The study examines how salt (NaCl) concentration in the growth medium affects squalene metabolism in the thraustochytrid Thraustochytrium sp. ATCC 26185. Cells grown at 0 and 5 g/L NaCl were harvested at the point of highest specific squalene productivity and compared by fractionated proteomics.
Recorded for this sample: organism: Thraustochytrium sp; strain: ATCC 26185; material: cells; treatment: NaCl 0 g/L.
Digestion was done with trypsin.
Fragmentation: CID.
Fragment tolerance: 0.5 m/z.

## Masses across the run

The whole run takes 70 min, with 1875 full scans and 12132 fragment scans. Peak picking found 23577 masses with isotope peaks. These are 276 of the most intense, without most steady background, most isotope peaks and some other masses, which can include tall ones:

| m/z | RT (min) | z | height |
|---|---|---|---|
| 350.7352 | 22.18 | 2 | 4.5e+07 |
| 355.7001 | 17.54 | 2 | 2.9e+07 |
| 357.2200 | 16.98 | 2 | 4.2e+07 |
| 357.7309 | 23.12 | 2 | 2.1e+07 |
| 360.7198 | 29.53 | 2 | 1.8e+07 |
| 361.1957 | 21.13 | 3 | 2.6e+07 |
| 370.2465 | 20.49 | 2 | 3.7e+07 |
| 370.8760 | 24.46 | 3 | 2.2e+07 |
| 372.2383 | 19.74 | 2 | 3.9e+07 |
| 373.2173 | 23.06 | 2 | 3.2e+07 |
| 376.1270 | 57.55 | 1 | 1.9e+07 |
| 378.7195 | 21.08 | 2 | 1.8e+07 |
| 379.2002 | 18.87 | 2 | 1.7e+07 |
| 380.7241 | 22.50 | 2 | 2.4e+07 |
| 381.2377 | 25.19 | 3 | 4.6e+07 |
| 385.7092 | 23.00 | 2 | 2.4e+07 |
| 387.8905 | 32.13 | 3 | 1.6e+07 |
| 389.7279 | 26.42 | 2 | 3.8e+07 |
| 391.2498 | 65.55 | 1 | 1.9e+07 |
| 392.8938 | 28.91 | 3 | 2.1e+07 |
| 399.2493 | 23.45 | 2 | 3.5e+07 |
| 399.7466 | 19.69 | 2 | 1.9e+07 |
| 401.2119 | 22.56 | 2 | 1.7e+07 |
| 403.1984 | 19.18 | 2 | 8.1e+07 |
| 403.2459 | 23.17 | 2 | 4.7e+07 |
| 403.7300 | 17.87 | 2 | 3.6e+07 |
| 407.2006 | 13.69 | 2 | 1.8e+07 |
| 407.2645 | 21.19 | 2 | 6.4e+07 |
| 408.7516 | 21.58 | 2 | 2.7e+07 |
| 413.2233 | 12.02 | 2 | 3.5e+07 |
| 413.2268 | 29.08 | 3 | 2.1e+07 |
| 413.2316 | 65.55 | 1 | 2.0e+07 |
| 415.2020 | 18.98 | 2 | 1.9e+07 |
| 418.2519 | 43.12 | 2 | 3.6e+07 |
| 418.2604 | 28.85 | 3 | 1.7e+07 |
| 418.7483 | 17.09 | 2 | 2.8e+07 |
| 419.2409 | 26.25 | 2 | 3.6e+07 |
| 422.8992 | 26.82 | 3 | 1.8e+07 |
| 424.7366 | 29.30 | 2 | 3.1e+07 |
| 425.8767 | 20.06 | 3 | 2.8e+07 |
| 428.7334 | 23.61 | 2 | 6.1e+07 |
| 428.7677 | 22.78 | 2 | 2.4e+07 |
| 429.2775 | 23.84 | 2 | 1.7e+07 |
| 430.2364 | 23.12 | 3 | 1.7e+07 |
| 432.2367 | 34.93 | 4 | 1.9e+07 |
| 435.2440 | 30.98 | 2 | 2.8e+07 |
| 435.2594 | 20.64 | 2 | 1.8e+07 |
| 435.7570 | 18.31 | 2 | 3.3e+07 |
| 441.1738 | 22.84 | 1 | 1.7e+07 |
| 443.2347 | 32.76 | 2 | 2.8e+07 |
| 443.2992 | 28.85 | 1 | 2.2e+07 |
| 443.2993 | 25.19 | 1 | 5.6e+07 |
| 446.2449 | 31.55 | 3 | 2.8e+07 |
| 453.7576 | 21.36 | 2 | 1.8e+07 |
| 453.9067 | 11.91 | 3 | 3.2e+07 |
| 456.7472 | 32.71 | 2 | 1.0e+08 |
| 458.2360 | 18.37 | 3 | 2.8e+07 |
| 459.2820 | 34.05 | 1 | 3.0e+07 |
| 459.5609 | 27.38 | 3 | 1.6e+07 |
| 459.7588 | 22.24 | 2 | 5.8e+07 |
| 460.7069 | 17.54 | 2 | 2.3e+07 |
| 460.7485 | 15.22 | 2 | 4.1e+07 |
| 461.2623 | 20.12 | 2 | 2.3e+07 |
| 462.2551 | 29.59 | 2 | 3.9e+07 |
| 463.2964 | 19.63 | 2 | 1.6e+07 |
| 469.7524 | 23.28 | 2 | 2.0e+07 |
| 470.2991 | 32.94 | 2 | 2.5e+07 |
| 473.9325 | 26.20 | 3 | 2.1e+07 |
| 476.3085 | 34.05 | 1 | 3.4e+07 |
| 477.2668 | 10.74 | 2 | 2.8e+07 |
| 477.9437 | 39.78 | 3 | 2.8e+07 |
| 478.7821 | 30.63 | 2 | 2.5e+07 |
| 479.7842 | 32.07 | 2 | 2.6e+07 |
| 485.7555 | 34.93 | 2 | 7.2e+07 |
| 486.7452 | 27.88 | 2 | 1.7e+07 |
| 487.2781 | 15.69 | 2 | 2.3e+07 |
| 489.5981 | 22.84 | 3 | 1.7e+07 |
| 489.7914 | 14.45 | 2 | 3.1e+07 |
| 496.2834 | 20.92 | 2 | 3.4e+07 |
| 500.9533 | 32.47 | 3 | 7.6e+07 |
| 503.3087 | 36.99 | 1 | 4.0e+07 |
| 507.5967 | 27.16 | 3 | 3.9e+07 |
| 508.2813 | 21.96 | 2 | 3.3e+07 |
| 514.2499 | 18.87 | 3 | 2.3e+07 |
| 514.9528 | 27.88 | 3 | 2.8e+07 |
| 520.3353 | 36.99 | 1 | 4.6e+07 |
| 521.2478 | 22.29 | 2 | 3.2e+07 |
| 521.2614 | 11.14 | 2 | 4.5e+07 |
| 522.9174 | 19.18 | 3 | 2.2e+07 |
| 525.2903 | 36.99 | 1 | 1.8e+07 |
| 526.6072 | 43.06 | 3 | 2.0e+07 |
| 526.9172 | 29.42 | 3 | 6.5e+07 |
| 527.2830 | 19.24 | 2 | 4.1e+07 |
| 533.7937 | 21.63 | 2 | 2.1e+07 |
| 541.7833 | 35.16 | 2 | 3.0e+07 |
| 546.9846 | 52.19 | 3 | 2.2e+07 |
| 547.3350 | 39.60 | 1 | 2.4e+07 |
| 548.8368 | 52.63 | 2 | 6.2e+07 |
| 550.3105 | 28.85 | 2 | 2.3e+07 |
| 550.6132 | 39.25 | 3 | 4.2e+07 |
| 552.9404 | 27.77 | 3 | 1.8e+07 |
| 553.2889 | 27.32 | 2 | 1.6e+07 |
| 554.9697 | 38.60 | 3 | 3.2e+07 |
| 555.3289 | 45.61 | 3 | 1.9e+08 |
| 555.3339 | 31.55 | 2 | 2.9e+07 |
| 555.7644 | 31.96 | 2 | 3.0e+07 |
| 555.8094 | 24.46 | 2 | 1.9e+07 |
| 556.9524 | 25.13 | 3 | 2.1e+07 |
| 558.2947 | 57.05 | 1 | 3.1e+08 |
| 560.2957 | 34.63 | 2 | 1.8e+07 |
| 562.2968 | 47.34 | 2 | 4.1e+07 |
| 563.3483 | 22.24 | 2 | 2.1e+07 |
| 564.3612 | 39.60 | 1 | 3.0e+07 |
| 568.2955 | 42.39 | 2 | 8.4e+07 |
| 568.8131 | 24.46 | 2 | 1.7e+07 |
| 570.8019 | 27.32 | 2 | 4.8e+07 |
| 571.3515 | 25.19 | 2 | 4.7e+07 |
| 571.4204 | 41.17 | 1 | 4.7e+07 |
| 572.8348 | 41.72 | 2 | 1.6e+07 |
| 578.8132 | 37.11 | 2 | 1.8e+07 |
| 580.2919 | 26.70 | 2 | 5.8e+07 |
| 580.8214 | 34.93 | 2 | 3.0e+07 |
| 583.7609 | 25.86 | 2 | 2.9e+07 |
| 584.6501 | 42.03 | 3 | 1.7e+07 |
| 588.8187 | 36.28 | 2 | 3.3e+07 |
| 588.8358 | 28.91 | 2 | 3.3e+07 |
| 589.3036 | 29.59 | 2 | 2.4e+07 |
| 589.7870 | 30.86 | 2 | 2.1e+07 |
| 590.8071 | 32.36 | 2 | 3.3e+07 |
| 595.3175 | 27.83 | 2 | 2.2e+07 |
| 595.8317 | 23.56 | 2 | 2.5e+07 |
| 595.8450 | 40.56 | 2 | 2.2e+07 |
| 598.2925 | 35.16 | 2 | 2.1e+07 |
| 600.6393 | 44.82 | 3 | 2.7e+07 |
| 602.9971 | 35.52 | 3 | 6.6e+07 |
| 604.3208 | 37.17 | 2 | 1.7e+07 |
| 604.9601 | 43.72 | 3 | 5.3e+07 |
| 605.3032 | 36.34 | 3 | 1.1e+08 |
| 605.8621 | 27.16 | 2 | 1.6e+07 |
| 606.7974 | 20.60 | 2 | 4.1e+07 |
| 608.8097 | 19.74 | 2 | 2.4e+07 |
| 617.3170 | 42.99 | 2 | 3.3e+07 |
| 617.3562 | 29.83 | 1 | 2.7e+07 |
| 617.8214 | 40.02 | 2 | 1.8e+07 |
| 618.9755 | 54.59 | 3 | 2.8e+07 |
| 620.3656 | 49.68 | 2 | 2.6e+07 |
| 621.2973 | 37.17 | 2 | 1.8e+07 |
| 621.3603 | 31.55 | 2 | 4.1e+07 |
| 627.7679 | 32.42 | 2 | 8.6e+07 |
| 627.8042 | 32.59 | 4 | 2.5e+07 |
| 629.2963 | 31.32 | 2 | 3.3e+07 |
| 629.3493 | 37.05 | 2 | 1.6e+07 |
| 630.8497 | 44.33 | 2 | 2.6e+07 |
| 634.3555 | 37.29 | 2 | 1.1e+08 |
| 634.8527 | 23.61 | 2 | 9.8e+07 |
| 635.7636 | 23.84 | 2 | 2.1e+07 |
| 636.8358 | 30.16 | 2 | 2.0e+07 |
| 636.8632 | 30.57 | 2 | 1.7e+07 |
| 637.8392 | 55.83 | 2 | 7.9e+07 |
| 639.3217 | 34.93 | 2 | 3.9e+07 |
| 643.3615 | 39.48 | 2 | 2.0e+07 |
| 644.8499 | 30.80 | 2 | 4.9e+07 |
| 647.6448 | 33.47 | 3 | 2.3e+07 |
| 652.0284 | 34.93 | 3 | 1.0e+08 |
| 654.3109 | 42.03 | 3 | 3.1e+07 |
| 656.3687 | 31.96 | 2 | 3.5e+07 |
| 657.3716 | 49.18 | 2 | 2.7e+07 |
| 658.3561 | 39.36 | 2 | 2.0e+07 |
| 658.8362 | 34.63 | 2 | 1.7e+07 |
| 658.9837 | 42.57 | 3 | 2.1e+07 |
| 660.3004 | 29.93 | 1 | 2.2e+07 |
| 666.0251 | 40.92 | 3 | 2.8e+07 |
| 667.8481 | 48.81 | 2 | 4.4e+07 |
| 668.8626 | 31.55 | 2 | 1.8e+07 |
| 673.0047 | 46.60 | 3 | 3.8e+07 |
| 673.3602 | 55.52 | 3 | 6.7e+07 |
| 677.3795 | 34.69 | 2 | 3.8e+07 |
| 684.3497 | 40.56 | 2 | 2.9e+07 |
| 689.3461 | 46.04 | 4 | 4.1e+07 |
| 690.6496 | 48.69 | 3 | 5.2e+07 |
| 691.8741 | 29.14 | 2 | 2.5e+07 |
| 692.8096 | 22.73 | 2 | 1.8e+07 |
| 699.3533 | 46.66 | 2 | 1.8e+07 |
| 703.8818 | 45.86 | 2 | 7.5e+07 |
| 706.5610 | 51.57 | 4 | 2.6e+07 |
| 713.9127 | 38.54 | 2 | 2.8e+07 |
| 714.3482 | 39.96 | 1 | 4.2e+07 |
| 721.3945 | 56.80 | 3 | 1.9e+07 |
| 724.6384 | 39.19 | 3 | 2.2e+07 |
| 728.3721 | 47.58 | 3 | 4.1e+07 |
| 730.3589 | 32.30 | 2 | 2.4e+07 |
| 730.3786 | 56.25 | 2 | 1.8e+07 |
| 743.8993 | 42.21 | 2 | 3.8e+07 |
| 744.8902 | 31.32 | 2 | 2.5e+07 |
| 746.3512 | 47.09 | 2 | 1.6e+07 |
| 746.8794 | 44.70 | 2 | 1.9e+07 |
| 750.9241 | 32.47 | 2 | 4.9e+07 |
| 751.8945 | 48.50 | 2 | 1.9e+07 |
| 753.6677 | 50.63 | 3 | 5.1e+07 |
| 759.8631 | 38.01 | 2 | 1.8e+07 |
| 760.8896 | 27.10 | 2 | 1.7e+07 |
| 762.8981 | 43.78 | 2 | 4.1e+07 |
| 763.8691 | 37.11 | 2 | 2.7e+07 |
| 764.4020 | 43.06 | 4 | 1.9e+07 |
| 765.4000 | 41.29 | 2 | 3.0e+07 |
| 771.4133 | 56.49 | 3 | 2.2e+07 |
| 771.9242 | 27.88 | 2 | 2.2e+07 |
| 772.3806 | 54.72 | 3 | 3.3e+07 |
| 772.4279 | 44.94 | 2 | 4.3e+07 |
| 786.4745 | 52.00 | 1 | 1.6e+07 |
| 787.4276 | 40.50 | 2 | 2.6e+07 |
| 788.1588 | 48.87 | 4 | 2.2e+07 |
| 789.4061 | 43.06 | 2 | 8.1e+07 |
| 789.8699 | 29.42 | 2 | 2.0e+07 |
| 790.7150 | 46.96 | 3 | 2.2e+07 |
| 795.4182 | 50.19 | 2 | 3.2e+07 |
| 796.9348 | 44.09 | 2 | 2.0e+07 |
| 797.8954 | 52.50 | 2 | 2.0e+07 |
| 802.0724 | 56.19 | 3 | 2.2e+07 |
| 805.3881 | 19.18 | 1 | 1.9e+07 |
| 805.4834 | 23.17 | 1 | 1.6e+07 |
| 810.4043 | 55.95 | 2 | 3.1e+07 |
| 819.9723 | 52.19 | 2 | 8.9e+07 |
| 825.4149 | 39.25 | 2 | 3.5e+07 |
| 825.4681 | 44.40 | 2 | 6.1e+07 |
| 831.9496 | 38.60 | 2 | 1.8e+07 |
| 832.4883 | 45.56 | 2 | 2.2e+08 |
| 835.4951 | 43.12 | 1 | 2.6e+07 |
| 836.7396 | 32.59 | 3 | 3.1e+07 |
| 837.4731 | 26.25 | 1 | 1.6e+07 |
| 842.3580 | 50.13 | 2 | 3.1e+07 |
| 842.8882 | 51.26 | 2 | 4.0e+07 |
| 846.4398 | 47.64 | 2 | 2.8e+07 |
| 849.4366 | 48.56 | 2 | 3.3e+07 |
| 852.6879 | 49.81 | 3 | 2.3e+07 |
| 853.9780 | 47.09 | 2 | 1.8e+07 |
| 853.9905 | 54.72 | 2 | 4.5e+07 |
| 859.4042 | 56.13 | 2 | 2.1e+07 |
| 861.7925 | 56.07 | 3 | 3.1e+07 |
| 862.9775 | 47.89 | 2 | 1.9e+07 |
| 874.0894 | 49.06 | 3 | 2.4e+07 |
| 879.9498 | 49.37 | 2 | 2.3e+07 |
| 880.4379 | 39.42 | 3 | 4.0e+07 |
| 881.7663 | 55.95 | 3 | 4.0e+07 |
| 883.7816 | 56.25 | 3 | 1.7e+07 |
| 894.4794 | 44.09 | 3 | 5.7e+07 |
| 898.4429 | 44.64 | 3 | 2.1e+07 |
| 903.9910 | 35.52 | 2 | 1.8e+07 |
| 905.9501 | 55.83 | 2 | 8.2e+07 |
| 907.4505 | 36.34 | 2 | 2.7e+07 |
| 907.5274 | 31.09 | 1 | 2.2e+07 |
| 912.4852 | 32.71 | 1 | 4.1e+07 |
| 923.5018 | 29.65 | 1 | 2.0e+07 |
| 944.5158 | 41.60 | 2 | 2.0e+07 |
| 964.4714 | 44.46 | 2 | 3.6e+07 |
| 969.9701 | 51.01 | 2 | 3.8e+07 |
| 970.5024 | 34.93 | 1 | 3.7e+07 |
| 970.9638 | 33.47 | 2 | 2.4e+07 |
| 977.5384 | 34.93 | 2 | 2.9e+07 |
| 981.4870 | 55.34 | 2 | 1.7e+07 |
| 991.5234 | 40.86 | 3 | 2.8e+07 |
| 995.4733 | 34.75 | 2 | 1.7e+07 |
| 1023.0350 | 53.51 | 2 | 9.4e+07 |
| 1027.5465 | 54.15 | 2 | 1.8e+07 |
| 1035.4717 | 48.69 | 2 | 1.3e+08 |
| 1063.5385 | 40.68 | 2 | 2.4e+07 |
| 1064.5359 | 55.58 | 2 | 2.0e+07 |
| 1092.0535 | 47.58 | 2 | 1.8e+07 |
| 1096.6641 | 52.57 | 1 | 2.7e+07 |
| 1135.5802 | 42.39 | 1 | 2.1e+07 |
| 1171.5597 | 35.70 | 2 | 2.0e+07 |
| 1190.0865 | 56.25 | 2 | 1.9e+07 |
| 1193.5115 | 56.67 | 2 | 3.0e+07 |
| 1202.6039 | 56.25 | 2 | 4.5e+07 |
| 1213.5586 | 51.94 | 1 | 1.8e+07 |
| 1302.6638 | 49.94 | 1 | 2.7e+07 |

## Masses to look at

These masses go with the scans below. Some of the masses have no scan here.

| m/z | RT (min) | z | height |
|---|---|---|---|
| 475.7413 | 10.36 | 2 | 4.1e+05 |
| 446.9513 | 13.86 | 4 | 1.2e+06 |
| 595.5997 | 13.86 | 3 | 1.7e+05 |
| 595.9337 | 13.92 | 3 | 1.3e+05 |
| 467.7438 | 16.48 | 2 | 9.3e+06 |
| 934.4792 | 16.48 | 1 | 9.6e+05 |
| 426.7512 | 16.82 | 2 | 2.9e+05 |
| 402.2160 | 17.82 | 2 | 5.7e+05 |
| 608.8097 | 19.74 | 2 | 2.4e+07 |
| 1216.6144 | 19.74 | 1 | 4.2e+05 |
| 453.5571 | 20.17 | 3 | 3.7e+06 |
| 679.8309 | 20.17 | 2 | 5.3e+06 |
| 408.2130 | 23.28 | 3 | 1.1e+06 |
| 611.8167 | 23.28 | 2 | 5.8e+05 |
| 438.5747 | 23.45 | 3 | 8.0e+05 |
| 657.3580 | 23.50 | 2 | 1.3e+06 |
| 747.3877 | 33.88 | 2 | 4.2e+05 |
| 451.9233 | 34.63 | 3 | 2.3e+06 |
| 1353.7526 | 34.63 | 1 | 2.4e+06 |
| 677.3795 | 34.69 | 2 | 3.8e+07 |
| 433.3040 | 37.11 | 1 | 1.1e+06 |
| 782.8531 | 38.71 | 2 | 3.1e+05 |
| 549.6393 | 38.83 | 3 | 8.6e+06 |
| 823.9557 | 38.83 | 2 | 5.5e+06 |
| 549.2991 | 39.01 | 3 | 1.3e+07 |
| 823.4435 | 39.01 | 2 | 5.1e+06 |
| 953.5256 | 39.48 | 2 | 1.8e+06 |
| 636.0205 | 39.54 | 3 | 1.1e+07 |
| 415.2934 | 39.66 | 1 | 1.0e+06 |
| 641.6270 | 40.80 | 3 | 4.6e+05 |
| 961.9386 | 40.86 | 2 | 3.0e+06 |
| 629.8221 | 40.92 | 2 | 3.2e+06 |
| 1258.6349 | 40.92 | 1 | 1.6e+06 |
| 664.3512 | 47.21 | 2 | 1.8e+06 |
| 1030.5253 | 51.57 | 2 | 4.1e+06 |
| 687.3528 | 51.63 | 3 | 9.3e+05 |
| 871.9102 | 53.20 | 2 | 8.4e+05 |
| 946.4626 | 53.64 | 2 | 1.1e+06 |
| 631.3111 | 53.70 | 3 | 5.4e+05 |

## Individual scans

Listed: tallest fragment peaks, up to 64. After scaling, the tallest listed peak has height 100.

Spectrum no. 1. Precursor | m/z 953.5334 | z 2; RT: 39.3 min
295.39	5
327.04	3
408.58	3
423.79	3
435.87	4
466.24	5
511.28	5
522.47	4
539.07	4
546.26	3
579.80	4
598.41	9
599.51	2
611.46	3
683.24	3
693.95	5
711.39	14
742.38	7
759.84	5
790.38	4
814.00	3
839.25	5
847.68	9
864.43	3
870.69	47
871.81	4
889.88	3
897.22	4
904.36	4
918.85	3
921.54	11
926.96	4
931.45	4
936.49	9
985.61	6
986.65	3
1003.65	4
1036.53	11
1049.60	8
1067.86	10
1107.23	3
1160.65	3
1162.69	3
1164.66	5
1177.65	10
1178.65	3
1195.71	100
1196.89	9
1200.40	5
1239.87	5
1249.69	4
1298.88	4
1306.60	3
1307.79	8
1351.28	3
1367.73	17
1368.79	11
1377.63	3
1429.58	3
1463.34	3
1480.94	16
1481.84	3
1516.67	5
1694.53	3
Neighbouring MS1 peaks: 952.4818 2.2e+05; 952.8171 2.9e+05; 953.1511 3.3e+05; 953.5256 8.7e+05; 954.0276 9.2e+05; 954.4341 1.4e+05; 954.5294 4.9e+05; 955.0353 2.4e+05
Fragment ions:
m/z 870.69: y8
m/z 985.61: y9
m/z 1195.71: y11
m/z 598.41: y11(2+)
m/z 1367.73: y13
m/z 1480.94: y14
m/z 847.68: y16(2+)
m/z 897.22: y17(2+)
m/z 327.04: b3
m/z 711.39: b7
m/z 921.54: b9
m/z 1036.53: b10
m/z 1249.69: b12
m/z 1306.60: b13
m/z 1177.65: y11-18
m/z 522.47: b5-17
m/z 511.28: a5
m/z 871.81: y8 M+1
m/z 986.65: y9 M+1
m/z 1196.89: y11 M+1
m/z 1368.79: y13 M+1
m/z 1481.84: y14 M+1
Call: IVNVIGDPIDGRGPLNEK
Estimated probability: 0.90

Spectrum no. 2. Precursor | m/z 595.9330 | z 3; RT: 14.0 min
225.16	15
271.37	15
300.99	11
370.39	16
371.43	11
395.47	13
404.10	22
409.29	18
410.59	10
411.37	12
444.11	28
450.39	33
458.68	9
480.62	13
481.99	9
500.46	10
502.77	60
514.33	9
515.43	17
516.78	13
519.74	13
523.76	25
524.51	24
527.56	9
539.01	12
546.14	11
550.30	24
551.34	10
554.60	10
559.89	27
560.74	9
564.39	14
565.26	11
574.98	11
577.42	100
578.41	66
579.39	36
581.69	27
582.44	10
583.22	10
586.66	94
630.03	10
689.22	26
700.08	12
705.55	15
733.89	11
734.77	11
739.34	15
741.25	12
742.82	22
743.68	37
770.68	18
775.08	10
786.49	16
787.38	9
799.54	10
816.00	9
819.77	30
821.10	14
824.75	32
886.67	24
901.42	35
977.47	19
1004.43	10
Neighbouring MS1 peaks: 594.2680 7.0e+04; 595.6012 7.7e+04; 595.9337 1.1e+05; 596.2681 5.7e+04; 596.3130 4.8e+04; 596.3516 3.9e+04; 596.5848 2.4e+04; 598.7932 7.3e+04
Fragment ions:
m/z 409.29: y3
m/z 395.47: y7(2+)
m/z 886.67: y8
m/z 444.11: y8(2+)
m/z 581.69: y10(2+)
m/z 824.75: y14(2+)
m/z 739.34: b6
m/z 450.39: b7(2+)
m/z 527.56: b9(2+)
m/z 689.22: b12(2+)
m/z 770.68: b13(2+)
m/z 819.77: b14(2+)
m/z 370.39: b6(2+) or b3-18
Call: HYSHVDC[Carbamidomethyl]PGHADYVK as its M+1 isotope
Estimated probability: 0.99

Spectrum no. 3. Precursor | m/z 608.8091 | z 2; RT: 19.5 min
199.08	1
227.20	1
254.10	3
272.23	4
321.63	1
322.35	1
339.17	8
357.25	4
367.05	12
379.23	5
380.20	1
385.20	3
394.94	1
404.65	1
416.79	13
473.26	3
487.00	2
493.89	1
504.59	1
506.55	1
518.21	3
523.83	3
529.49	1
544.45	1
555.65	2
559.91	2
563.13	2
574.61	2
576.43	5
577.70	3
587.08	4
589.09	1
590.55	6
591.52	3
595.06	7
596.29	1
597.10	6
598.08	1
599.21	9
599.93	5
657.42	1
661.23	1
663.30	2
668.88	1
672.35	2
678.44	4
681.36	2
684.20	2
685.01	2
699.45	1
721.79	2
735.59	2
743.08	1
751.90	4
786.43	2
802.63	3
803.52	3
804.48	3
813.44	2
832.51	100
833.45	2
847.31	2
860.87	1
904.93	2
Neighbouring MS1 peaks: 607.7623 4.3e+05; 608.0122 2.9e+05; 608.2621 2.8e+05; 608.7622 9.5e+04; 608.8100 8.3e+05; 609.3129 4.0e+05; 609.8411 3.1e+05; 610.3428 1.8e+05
Fragment ions:
m/z 518.21: y5
m/z 678.44: y6
m/z 832.51: y8
m/z 416.79: y8(2+)
m/z 473.26: y9(2+)
m/z 523.83: y10(2+)
m/z 272.23: b3
m/z 385.20: b4
m/z 254.10: b3-18
m/z 367.05: b4-18
m/z 357.25: a4
m/z 599.93: precursor-18(2+)
m/z 833.45: y8 M+1
Call: LGTIPGC[Carbamidomethyl]GGTQR
Estimated probability: 0.99

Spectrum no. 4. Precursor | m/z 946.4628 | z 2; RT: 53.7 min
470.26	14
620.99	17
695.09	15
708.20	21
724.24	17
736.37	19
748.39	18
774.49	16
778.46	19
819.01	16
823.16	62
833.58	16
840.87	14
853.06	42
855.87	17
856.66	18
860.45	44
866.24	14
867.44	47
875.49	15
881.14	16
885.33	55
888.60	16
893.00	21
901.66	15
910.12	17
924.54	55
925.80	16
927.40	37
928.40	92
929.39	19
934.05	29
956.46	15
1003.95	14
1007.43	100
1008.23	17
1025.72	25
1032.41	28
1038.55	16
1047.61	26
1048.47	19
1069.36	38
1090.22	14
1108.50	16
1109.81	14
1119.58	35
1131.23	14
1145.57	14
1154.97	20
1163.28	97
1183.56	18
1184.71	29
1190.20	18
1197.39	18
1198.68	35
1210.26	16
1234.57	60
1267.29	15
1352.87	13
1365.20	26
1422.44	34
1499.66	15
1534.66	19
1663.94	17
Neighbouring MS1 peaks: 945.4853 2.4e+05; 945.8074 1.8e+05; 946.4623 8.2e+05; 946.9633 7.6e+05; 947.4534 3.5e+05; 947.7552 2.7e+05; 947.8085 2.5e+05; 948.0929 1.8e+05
Fragment ions:
m/z 620.99: y5
m/z 708.20: y6
m/z 823.16: y7
m/z 1007.43: y9
m/z 1163.28: y11
m/z 1234.57: y12
m/z 1422.44: y14
m/z 819.01: y16(2+)
m/z 470.26: b5
m/z 885.33: b10
m/z 956.46: b11
m/z 1069.36: b12
m/z 1499.66: b16
Call: VVGDVGMAGVAIDSVEDMK
Estimated probability: 0.99

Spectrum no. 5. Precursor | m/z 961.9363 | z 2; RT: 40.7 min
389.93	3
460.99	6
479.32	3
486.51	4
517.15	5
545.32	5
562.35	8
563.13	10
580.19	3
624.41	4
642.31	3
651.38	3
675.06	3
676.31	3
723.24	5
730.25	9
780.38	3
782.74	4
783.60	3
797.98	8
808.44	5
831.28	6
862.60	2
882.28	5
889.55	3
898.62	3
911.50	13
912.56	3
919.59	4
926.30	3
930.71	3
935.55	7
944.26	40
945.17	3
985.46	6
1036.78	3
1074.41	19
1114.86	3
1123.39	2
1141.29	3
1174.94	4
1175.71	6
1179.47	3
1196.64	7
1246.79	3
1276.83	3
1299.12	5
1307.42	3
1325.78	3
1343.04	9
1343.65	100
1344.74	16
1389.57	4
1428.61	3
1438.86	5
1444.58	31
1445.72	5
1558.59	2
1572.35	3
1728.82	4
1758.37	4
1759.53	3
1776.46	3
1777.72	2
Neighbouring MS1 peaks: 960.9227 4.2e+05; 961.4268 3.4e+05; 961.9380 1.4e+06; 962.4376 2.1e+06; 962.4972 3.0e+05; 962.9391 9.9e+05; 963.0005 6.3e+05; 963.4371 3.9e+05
Fragment ions:
m/z 624.41: y6
m/z 911.50: y9
m/z 1074.41: y10
m/z 1175.71: y11
m/z 1343.65: y13
m/z 1444.58: y14
m/z 479.32: b4
m/z 580.19: b5
m/z 1141.29: b10
m/z 1558.59: b15
m/z 460.99: b4-18
m/z 563.13: b5-17
m/z 730.25: b7-18
m/z 831.28: b8-18
m/z 1123.39: b10-18
m/z 912.56: y9 M+1
m/z 1344.74: y13 M+1
m/z 1445.72: y14 M+1
Call: C[Carbamidomethyl]NGFTPATYESASTAAFK
Estimated probability: 0.99

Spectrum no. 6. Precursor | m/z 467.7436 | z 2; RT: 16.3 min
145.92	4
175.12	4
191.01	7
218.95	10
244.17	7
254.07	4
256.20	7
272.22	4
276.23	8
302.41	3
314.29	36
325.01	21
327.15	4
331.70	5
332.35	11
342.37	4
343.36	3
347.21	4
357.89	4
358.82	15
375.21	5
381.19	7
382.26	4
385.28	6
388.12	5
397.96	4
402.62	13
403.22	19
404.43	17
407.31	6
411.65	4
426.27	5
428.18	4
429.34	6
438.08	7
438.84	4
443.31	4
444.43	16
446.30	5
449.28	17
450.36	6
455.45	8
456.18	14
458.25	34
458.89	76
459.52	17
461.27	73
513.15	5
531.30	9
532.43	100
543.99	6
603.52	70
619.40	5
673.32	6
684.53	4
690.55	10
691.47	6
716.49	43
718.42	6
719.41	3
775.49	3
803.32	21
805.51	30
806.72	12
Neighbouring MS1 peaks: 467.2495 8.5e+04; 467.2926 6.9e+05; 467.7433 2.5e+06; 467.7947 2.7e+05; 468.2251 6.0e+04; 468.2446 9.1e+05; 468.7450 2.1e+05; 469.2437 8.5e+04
Fragment ions:
m/z 175.12: y1
m/z 276.23: y2
m/z 347.21: y3
m/z 461.27: y5
m/z 532.43: y6
m/z 603.52: y7
m/z 716.49: y8
m/z 358.82: y8(2+)
m/z 803.32: y9
m/z 402.62: y9(2+)
m/z 218.95: b2
m/z 332.35: b3
m/z 403.22: b4
m/z 531.30: b6
m/z 443.31: y5-18
m/z 314.29: b3-18
m/z 385.28: b4-18
m/z 456.18: b5-18
m/z 375.21: a4
m/z 458.89: precursor-18(2+)
Call: MSLAAGGATR
Estimated probability: 0.99

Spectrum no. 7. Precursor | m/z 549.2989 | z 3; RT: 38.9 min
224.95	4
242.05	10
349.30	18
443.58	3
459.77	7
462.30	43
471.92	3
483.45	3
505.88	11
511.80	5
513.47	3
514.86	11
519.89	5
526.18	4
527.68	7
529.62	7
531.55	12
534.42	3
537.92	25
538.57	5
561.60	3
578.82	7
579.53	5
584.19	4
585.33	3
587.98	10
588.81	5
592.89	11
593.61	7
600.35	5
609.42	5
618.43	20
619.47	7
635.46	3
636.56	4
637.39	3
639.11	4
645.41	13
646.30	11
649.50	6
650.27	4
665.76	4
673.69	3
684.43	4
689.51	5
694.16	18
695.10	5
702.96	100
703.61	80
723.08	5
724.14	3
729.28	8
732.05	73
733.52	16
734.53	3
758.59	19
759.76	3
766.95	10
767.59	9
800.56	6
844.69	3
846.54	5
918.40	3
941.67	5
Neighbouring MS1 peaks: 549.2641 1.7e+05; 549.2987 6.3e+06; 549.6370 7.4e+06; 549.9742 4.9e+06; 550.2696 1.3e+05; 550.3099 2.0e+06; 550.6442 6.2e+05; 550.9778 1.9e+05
Fragment ions:
m/z 349.30: y3
m/z 462.30: y4
m/z 618.43: y6
m/z 733.52: y7
m/z 846.54: y8
m/z 531.55: y10(2+)
m/z 587.98: y11(2+)
m/z 645.41: y12(2+)
m/z 702.96: y13(2+)
m/z 766.95: y14(2+)
m/z 242.05: b2
m/z 800.56: b7
m/z 514.86: b9(2+)
m/z 592.89: b11(2+)
m/z 649.50: b12(2+)
m/z 694.16: y13-18(2+)
m/z 505.88: b9-18(2+) or y14-18(3+)
m/z 619.47: y6 M+1
m/z 734.53: y7 M+1
Call: LQDDISKLDGVISSR
Estimated probability: 0.99

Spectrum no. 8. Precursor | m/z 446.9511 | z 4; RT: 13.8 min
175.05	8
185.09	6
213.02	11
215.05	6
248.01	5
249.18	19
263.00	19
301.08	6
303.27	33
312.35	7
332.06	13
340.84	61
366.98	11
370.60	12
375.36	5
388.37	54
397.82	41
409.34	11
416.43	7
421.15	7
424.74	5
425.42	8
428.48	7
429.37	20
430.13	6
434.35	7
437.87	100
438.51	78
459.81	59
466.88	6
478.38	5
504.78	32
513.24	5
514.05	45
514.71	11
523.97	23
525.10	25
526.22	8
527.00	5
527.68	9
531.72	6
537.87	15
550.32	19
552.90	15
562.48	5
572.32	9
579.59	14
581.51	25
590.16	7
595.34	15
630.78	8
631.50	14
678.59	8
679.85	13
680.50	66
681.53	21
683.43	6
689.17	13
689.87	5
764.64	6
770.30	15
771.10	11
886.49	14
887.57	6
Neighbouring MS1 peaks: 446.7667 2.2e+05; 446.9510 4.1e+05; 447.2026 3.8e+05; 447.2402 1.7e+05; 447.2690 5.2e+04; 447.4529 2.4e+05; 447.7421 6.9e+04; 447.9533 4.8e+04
Fragment ions:
m/z 409.34: y3
m/z 595.34: y5
m/z 366.98: y6(2+)
m/z 886.49: y8
m/z 523.97: y9(2+)
m/z 581.51: y10(2+)
m/z 630.78: y11(2+)
m/z 550.32: y14(3+)
m/z 301.08: b2
m/z 525.10: b4
m/z 527.68: b9(2+)
m/z 397.82: b10(3+)
m/z 631.50: b11(2+)
m/z 689.17: b12(2+)
m/z 459.81: b12(3+)
m/z 770.30: b13(2+)
m/z 514.05: b13(3+)
m/z 679.85: b12-18(2+)
m/z 263.00: y4(2+) or b4(2+)
m/z 526.22: b4 M+1
m/z 887.57: y8 M+1
Call: HYSHVDC[Carbamidomethyl]PGHADYVK
Estimated probability: 0.99

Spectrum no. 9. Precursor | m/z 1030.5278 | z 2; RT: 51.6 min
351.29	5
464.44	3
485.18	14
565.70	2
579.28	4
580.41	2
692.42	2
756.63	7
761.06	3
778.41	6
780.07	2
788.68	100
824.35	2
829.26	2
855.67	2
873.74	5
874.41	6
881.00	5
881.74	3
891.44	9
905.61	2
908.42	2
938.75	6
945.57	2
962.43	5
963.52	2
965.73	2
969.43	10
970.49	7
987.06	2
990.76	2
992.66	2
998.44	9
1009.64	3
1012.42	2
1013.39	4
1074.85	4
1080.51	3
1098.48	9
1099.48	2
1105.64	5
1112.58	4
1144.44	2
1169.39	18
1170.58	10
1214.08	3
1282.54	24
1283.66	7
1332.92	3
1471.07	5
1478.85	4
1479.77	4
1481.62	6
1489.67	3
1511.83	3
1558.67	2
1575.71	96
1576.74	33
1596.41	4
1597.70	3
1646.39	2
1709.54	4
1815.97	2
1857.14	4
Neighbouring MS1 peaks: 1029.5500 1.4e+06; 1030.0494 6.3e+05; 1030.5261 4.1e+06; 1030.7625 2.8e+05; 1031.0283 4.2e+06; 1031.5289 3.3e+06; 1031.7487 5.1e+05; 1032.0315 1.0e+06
Fragment ions:
m/z 579.28: y5
m/z 692.42: y6
m/z 969.43: y8
m/z 1098.48: y9
m/z 1169.39: y10
m/z 1282.54: y11
m/z 1478.85: y13
m/z 1575.71: y14
m/z 788.68: y14(2+)
m/z 881.00: y16(2+)
m/z 485.18: b5
m/z 778.41: b8
m/z 891.44: b9
m/z 962.43: b10
m/z 1481.62: b14
m/z 1080.51: y9-18
m/z 1558.67: y14-17
m/z 874.41: b9-17
m/z 945.57: b10-17
m/z 963.52: b10 M+1
m/z 970.49: y8 M+1
m/z 1099.48: y9 M+1
m/z 1170.58: y10 M+1
m/z 1283.66: y11 M+1
m/z 1479.77: y13 M+1
m/z 1576.74: y14 M+1
Call: AIDNAPPVLAENYLDIM[Oxidation]GK
Estimated probability: 0.99

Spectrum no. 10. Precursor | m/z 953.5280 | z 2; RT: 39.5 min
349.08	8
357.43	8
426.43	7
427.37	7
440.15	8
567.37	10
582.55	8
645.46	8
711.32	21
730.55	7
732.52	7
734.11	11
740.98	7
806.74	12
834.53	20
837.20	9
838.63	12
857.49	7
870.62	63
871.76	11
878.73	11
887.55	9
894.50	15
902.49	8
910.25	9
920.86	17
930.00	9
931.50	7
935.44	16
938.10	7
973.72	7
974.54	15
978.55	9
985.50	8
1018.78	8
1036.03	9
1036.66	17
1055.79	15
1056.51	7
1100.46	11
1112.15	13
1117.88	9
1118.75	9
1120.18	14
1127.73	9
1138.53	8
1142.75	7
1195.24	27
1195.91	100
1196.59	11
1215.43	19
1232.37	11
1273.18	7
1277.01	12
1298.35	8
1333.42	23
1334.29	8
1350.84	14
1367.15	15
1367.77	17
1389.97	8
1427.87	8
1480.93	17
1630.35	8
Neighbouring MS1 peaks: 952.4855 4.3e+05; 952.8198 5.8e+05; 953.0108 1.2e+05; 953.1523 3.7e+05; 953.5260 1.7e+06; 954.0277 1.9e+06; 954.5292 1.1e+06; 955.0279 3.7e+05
Same precursor as scan 1 and at about the same time. Recurring here: scan 1's b7, b10, y8, y9, y11, y13 and y14.
Fragment ions:
m/z 870.62: y8
m/z 985.50: y9
m/z 1195.91: y11
m/z 1367.77: y13
m/z 1480.93: y14
m/z 740.98: y14(2+)
m/z 426.43: b4
m/z 711.32: b7
m/z 1036.66: b10
m/z 1350.84: y13-17
m/z 1018.78: b10-18
m/z 871.76: y8 M+1
Call: IVNVIGDPIDGRGPLNEK
Estimated probability: 0.90

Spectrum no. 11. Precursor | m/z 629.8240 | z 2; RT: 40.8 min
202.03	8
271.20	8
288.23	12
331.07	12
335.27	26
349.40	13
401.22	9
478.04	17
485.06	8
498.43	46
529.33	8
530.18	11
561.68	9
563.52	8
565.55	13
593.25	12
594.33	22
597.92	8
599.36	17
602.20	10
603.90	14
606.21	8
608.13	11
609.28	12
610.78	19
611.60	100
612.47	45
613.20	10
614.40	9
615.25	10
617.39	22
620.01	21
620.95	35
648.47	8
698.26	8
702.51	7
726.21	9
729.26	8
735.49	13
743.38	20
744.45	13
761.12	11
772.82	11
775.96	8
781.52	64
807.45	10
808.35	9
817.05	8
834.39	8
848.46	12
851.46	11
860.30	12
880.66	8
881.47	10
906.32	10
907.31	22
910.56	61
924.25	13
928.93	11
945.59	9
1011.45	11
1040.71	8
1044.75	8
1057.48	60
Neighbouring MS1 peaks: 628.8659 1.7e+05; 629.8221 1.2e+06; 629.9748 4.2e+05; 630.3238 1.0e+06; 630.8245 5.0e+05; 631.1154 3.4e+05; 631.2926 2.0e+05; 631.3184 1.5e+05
Fragment ions:
m/z 335.27: y3
m/z 498.43: y4
m/z 611.60: y5
m/z 781.52: y7
m/z 910.56: y8
m/z 1057.48: y9
m/z 529.33: y9(2+)
m/z 202.03: b2
m/z 349.40: b3
m/z 648.47: b6
m/z 1011.45: b9
m/z 331.07: b3-18
m/z 743.38: b7-18
m/z 620.95: precursor-18(2+)
m/z 612.47: y5 M+1
Call: NSFEGLLYSTK
Estimated probability: 0.99

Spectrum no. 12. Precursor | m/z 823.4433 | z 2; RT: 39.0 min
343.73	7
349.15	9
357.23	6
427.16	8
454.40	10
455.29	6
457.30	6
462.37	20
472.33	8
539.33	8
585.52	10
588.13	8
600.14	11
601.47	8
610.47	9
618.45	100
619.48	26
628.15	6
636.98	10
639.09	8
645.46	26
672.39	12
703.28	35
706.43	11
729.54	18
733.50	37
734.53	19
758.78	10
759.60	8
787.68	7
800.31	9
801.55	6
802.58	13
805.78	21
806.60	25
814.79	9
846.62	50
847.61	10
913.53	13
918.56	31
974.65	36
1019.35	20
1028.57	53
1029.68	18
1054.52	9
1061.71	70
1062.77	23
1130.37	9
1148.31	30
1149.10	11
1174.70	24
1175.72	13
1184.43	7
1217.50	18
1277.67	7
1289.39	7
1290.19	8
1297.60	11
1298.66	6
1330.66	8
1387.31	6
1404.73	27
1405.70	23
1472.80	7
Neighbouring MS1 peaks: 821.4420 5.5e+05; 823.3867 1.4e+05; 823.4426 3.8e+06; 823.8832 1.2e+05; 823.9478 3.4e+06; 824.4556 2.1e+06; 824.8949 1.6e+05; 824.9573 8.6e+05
Same neutral mass as scan 7, at another charge and at about the same time. The peaks in common include scan 7's y3, y4, y6, y7, y8, y11(2+), y12(2+) and y13(2+).
Fragment ions:
m/z 349.15: y3
m/z 462.37: y4
m/z 618.45: y6
m/z 733.50: y7
m/z 846.62: y8
m/z 974.65: y9
m/z 1061.71: y10
m/z 1174.70: y11
m/z 588.13: y11(2+)
m/z 645.46: y12(2+)
m/z 1404.73: y13
m/z 703.28: y13(2+)
m/z 357.23: b3
m/z 472.33: b4
m/z 672.39: b6
m/z 913.53: b8
m/z 457.30: b8(2+)
m/z 1028.57: b9
m/z 601.47: y6-17
m/z 454.40: b4-18
m/z 814.79: precursor-18(2+)
m/z 619.48: y6 M+1
m/z 734.53: y7 M+1
m/z 847.61: y8 M+1
m/z 1029.68: b9 M+1
m/z 1062.77: y10 M+1
m/z 1175.72: y11 M+1
m/z 1405.70: y13 M+1
Call: LQDDISKLDGVISSR
Estimated probability: 0.99

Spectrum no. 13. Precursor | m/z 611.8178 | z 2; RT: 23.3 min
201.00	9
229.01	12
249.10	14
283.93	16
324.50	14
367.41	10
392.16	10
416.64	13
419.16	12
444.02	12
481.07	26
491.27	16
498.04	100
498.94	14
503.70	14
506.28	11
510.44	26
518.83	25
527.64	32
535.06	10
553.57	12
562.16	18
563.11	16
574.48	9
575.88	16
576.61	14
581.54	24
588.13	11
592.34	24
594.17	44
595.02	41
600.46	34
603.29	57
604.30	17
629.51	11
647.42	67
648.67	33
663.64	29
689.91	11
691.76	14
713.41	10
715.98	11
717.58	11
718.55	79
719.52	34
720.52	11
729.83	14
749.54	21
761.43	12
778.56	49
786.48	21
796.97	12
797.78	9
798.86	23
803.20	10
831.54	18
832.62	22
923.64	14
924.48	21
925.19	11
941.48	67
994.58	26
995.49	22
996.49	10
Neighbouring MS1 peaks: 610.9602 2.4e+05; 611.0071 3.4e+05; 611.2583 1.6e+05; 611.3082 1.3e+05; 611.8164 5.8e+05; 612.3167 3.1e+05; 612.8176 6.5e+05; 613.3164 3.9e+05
Fragment ions:
m/z 510.44: y4
m/z 647.42: y5
m/z 324.50: y5(2+)
m/z 718.55: y6
m/z 831.54: y7
m/z 994.58: y8
m/z 498.04: y8(2+)
m/z 392.16: b3
m/z 576.61: b5
m/z 713.41: b6
m/z 603.29: precursor-18(2+)
m/z 719.52: y6 M+1
Call: VEYIAHSFTR
Estimated probability: 0.85

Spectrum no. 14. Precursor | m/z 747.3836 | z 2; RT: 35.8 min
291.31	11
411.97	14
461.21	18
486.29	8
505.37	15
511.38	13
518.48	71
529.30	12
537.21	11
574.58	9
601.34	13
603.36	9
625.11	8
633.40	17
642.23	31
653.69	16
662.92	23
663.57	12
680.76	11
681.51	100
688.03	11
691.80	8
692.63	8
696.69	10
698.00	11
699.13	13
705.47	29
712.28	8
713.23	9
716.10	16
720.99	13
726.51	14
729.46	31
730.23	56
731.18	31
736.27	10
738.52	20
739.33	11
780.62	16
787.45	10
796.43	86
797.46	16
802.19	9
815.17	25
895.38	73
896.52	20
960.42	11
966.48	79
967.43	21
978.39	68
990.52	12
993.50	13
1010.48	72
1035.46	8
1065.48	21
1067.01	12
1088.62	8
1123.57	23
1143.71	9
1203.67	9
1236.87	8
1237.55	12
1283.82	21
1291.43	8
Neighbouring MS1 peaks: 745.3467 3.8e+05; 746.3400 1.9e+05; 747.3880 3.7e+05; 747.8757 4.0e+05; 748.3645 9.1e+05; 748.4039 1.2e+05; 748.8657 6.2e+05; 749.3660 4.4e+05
Fragment ions:
m/z 291.31: y3
m/z 505.37: y5
m/z 633.40: y6
m/z 796.43: y7
m/z 895.38: y8
m/z 966.48: y9
m/z 1065.48: y10
m/z 1203.67: b12
m/z 511.38: b6-17
m/z 738.52: precursor-18(2+)
m/z 797.46: y7 M+1
m/z 896.52: y8 M+1
m/z 967.43: y9 M+1
Call: GINGSVAVYQDVSGK
Estimated probability: 0.99

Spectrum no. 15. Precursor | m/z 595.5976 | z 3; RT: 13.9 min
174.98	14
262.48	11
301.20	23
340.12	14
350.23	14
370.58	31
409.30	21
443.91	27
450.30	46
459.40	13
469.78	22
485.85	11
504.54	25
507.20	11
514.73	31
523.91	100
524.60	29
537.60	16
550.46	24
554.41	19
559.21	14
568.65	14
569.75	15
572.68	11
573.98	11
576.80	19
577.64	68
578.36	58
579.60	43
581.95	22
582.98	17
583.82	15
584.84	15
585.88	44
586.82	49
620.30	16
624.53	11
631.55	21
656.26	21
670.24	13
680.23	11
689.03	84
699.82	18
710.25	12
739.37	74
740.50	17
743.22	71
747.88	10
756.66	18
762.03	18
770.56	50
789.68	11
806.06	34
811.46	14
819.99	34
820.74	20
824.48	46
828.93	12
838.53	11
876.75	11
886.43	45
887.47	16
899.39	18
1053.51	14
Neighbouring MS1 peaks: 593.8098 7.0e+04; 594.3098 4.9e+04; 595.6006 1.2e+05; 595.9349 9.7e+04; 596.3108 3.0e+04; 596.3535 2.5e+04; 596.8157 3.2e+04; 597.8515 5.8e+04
The same neutral mass as scan 8, in a different charge state and at about the same time. Recurring here: scan 8's b2, b11(2+), b12(2+), b13(2+), y3, y8 and y9(2+).
Fragment ions:
m/z 409.30: y3
m/z 886.43: y8
m/z 443.91: y8(2+)
m/z 523.91: y9(2+)
m/z 743.22: y13(2+)
m/z 824.48: y14(2+)
m/z 301.20: b2
m/z 624.53: b5
m/z 739.37: b6
m/z 370.58: b6(2+)
m/z 899.39: b7
m/z 450.30: b7(2+)
m/z 1053.51: b9
m/z 631.55: b11(2+)
m/z 689.03: b12(2+)
m/z 770.56: b13(2+)
m/z 819.99: b14(2+)
m/z 586.82: b10-18(2+)
m/z 507.20: b4-18 or y4-17
m/z 740.50: b6 M+1
m/z 887.47: y8 M+1
Call: HYSHVDC[Carbamidomethyl]PGHADYVK
Estimated probability: 0.99

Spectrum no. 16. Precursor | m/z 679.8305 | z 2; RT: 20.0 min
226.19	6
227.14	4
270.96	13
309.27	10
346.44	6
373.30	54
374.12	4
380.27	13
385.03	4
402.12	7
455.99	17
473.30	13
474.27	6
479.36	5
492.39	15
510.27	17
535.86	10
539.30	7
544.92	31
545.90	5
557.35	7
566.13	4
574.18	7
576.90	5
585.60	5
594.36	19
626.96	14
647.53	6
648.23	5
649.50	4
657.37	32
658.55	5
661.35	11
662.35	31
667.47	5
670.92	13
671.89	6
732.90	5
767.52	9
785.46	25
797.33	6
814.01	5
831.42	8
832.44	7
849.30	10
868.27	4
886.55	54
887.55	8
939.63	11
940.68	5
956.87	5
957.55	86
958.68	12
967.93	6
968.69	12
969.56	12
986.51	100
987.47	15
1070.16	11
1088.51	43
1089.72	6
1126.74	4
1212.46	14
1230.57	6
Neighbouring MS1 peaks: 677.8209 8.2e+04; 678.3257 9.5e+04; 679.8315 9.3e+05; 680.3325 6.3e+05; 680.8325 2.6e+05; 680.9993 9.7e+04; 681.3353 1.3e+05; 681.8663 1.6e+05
Fragment ions:
m/z 373.30: y3
m/z 510.27: y4
m/z 657.37: y5
m/z 785.46: y6
m/z 886.55: y7
m/z 957.55: y8
m/z 479.36: y8(2+)
m/z 1088.51: y9
m/z 544.92: y9(2+)
m/z 594.36: y10(2+)
m/z 402.12: b4
m/z 473.30: b5
m/z 574.18: b6
m/z 849.30: b8
m/z 986.51: b9
m/z 1212.46: b11
m/z 492.39: y4-18
m/z 767.52: y6-18
m/z 535.86: y9-18(2+)
m/z 557.35: b6-17
m/z 831.42: b8-18
m/z 969.56: b9-17
m/z 670.92: precursor-18(2+)
m/z 374.12: y3 M+1
m/z 474.27: b5 M+1
m/z 658.55: y5 M+1
m/z 887.55: y7 M+1
m/z 958.68: y8 M+1
m/z 987.47: b9 M+1
Call: GNVMATQFHPEK
Estimated probability: 0.99

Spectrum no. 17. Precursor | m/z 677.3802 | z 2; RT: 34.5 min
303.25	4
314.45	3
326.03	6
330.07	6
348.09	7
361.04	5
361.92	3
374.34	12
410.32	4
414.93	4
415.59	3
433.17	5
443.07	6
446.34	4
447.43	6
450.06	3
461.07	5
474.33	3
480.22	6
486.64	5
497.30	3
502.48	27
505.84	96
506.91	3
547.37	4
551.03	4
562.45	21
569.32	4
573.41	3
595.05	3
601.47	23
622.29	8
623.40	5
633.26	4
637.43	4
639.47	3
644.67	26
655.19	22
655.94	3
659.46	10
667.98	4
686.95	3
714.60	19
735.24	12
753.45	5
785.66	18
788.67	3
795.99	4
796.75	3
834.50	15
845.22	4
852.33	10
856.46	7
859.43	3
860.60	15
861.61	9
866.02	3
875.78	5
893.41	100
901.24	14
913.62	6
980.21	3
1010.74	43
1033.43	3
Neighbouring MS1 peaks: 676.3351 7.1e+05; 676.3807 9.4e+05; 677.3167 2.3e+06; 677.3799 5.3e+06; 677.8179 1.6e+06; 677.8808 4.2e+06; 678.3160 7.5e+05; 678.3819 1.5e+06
Fragment ions:
m/z 303.25: y2
m/z 374.34: y3
m/z 502.48: y4
m/z 601.47: y5
m/z 714.60: y6
m/z 785.66: y7
m/z 913.62: y9
m/z 1010.74: y10
m/z 505.84: y10(2+)
m/z 562.45: y11(2+)
m/z 569.32: b6
m/z 753.45: b8
m/z 480.22: b5-18
m/z 622.29: b7-18
m/z 834.50: b9-18
Call: ETLPGAALVQAQR
Estimated probability: 0.99

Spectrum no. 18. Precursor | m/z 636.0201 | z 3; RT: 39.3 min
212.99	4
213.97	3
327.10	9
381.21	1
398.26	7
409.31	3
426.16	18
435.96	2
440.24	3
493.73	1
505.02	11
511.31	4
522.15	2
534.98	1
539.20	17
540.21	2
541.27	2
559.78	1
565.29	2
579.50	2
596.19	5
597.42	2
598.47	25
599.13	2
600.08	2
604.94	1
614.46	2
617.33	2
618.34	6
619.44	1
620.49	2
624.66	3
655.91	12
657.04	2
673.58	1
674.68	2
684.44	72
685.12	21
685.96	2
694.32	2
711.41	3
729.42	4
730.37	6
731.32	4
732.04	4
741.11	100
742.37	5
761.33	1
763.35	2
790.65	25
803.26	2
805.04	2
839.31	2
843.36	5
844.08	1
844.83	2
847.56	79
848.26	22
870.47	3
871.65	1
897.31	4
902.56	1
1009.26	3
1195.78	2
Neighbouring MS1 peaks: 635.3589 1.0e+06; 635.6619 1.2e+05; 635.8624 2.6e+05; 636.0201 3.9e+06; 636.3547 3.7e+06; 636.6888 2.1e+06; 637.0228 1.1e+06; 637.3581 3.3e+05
Same neutral mass as scan 10, in a different charge state and at about the same time. Recurring here: scan 10's b4, b7, y8 and y14(2+).
Fragment ions:
m/z 870.47: y8
m/z 655.91: y12(2+)
m/z 684.44: y13(2+)
m/z 741.11: y14(2+)
m/z 790.65: y15(2+)
m/z 847.56: y16(2+)
m/z 212.99: b2
m/z 327.10: b3
m/z 426.16: b4
m/z 539.20: b5
m/z 596.19: b6
m/z 711.41: b7
m/z 511.31: a5
m/z 598.47: y11(2+) or y17(3+)
m/z 540.21: b5 M+1
m/z 871.65: y8 M+1
Call: IVNVIGDPIDGRGPLNEK
Estimated probability: 0.99

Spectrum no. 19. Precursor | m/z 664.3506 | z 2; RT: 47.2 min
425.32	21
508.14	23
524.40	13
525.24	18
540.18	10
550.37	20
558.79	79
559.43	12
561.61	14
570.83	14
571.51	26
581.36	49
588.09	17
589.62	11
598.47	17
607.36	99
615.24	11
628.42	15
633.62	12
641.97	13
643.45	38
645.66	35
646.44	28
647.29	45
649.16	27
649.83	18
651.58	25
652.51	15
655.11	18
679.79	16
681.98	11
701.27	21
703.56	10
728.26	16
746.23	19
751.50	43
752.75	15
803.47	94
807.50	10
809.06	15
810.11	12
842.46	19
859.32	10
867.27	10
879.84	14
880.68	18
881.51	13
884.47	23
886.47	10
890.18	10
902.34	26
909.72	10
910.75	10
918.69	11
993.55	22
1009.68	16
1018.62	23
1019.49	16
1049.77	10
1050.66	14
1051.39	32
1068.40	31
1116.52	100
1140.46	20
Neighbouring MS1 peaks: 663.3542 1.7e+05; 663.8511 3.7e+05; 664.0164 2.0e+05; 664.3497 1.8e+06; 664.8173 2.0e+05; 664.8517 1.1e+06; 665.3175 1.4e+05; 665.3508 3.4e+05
Fragment ions:
m/z 803.47: y7
m/z 1116.52: y10
m/z 558.79: y10(2+)
m/z 607.36: y11(2+)
m/z 525.24: b5
m/z 884.47: b8
m/z 1068.40: b10
m/z 508.14: b5-17
m/z 867.27: b8-17
Call: NPPTDPDFLAKL
Estimated probability: 0.99

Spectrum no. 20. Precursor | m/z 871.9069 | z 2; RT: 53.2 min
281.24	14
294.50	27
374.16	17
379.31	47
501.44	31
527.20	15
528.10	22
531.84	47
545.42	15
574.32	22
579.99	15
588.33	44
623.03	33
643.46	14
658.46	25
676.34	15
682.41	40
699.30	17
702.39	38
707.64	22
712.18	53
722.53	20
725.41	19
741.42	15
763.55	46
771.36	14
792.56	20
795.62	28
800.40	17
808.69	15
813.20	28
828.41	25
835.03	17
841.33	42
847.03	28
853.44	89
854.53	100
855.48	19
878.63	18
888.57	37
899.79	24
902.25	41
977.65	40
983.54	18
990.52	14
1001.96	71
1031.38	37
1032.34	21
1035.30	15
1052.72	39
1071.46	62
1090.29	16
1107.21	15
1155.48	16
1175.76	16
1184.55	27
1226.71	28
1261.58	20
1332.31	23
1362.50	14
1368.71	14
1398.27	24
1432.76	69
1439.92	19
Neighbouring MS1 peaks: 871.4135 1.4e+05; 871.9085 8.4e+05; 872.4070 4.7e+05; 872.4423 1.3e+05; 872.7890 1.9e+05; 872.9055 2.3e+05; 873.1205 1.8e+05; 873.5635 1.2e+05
Fragment ions: no ion series assigned
Call: not identified

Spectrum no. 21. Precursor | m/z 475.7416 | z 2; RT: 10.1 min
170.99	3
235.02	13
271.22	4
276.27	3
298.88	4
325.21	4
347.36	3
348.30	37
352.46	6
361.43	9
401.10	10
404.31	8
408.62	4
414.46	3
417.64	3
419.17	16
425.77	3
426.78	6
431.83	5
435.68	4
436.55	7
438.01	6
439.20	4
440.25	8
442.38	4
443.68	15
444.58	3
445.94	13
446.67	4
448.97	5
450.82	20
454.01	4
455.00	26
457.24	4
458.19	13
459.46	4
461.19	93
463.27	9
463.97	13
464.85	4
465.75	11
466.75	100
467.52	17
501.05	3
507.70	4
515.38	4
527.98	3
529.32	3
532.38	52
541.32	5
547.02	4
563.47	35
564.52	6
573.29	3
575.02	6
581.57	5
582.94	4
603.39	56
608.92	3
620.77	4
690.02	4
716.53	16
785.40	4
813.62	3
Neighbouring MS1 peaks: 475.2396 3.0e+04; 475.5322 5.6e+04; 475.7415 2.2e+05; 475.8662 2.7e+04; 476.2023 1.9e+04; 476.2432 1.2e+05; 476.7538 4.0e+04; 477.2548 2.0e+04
Compared with scan 6, the neutral mass is about 16.00 Da heavier. Shared peaks include that scan's y2, y3, y5, y6, y7 and y8. Shifted by that mass: scan 6's b2 to 235.02, b3 to 348.30, b4 to 419.17.
Fragment ions:
m/z 276.27: y2
m/z 347.36: y3
m/z 404.31: y4
m/z 461.19: y5
m/z 532.38: y6
m/z 603.39: y7
m/z 716.53: y8
m/z 235.02: b2
m/z 348.30: b3
m/z 419.17: b4
m/z 515.38: y6-17
m/z 401.10: b4-18
m/z 529.32: b6-18
m/z 466.75: precursor-18(2+)
Call: M[Oxidation]SLAAGGATR
Estimated probability: 0.99

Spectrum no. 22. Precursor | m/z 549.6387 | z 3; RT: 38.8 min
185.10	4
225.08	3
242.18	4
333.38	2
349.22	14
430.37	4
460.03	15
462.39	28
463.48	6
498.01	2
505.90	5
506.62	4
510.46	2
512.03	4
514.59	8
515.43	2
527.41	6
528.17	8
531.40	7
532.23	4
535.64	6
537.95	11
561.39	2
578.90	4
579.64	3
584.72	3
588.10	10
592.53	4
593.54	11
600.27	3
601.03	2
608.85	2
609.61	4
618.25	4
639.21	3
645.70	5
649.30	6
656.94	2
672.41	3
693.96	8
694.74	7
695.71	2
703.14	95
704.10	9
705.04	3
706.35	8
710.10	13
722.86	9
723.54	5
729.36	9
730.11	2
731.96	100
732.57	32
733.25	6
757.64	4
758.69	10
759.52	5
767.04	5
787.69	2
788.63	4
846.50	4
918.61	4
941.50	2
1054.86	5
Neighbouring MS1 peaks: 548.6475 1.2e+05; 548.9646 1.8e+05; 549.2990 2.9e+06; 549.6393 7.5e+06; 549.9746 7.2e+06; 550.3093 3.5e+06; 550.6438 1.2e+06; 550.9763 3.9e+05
Fragment ions:
m/z 349.22: y3
m/z 462.39: y4
m/z 561.39: y5
m/z 618.25: y6
m/z 846.50: y8
m/z 531.40: y10(2+)
m/z 588.10: y11(2+)
m/z 703.14: y13(2+)
m/z 767.04: y14(2+)
m/z 242.18: b2
m/z 672.41: b6
m/z 693.96: y13-18(2+)
m/z 463.48: y4 M+1
Call: LQDDISKLDGVISSR as its M+1 isotope
Estimated probability: 0.99

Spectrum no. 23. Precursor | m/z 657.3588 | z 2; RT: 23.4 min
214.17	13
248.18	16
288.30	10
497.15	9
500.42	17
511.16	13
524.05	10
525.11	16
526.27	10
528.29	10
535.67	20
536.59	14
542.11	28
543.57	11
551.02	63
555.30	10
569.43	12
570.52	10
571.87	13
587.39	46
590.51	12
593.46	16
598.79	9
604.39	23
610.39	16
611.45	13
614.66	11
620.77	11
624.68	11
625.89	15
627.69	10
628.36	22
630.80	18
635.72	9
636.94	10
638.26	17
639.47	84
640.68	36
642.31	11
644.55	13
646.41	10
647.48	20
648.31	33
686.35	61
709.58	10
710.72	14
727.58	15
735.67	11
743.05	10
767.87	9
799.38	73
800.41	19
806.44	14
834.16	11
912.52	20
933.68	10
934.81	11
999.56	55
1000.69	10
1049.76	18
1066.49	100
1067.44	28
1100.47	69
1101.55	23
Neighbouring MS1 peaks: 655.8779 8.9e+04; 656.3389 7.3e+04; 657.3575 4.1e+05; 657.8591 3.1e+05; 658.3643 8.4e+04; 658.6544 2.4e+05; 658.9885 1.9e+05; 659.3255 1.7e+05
Fragment ions:
m/z 248.18: y2
m/z 587.39: y5
m/z 686.35: y6
m/z 799.38: y7
m/z 912.52: y8
m/z 999.56: y9
m/z 1100.47: y10
m/z 551.02: y10(2+)
m/z 214.17: b2
m/z 628.36: b6
m/z 727.58: b7
m/z 1066.49: b10
m/z 610.39: b6-18
m/z 500.42: y9(2+) or y4
m/z 648.31: precursor-18(2+)
m/z 800.41: y7 M+1
m/z 1000.69: y9 M+1
m/z 1067.44: b10 M+1
m/z 1101.55: y10 M+1
Call: NVTSLIVSHDTK
Estimated probability: 0.99

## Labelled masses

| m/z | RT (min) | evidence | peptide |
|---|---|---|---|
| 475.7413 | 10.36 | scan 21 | M[Oxidation]SLAAGGATR |
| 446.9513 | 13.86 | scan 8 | HYSHVDC[Carbamidomethyl]PGHADYVK |
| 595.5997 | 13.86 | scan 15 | HYSHVDC[Carbamidomethyl]PGHADYVK |
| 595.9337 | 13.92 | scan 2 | HYSHVDC[Carbamidomethyl]PGHADYVK as its M+1 isotope |
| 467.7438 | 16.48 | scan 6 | MSLAAGGATR |
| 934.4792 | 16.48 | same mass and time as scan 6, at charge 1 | MSLAAGGATR |
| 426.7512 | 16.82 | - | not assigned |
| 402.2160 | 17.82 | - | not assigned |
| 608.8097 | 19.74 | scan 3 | LGTIPGC[Carbamidomethyl]GGTQR |
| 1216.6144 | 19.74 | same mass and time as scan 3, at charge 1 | LGTIPGC[Carbamidomethyl]GGTQR |
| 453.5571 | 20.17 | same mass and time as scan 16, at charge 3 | GNVMATQFHPEK |
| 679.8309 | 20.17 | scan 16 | GNVMATQFHPEK |
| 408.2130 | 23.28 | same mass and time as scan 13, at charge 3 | VEYIAHSFTR |
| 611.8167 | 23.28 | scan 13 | VEYIAHSFTR |
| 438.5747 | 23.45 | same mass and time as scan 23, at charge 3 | NVTSLIVSHDTK |
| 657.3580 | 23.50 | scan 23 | NVTSLIVSHDTK |
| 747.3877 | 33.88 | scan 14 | GINGSVAVYQDVSGK |
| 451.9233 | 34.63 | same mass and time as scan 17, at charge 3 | ETLPGAALVQAQR |
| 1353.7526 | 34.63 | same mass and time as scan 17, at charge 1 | ETLPGAALVQAQR |
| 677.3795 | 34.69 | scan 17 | ETLPGAALVQAQR |
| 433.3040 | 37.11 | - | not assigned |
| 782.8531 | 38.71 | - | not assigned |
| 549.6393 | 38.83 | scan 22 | LQDDISKLDGVISSR as its M+1 isotope |
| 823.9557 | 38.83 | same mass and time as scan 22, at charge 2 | LQDDISKLDGVISSR as its M+1 isotope |
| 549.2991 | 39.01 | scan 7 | LQDDISKLDGVISSR |
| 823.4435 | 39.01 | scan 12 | LQDDISKLDGVISSR |
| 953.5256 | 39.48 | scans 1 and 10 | IVNVIGDPIDGRGPLNEK |
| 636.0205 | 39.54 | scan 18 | IVNVIGDPIDGRGPLNEK |
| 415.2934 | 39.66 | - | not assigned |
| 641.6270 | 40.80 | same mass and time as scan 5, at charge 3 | C[Carbamidomethyl]NGFTPATYESASTAAFK |
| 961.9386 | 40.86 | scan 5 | C[Carbamidomethyl]NGFTPATYESASTAAFK |
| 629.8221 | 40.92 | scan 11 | NSFEGLLYSTK |
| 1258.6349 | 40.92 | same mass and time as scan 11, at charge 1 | NSFEGLLYSTK |
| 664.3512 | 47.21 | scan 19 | NPPTDPDFLAKL |
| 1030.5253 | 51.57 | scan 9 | AIDNAPPVLAENYLDIM[Oxidation]GK |
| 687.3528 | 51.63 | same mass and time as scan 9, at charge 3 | AIDNAPPVLAENYLDIM[Oxidation]GK |
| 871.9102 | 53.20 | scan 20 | not assigned |
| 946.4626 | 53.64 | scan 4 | VVGDVGMAGVAIDSVEDMK |
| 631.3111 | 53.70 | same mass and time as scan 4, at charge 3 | VVGDVGMAGVAIDSVEDMK |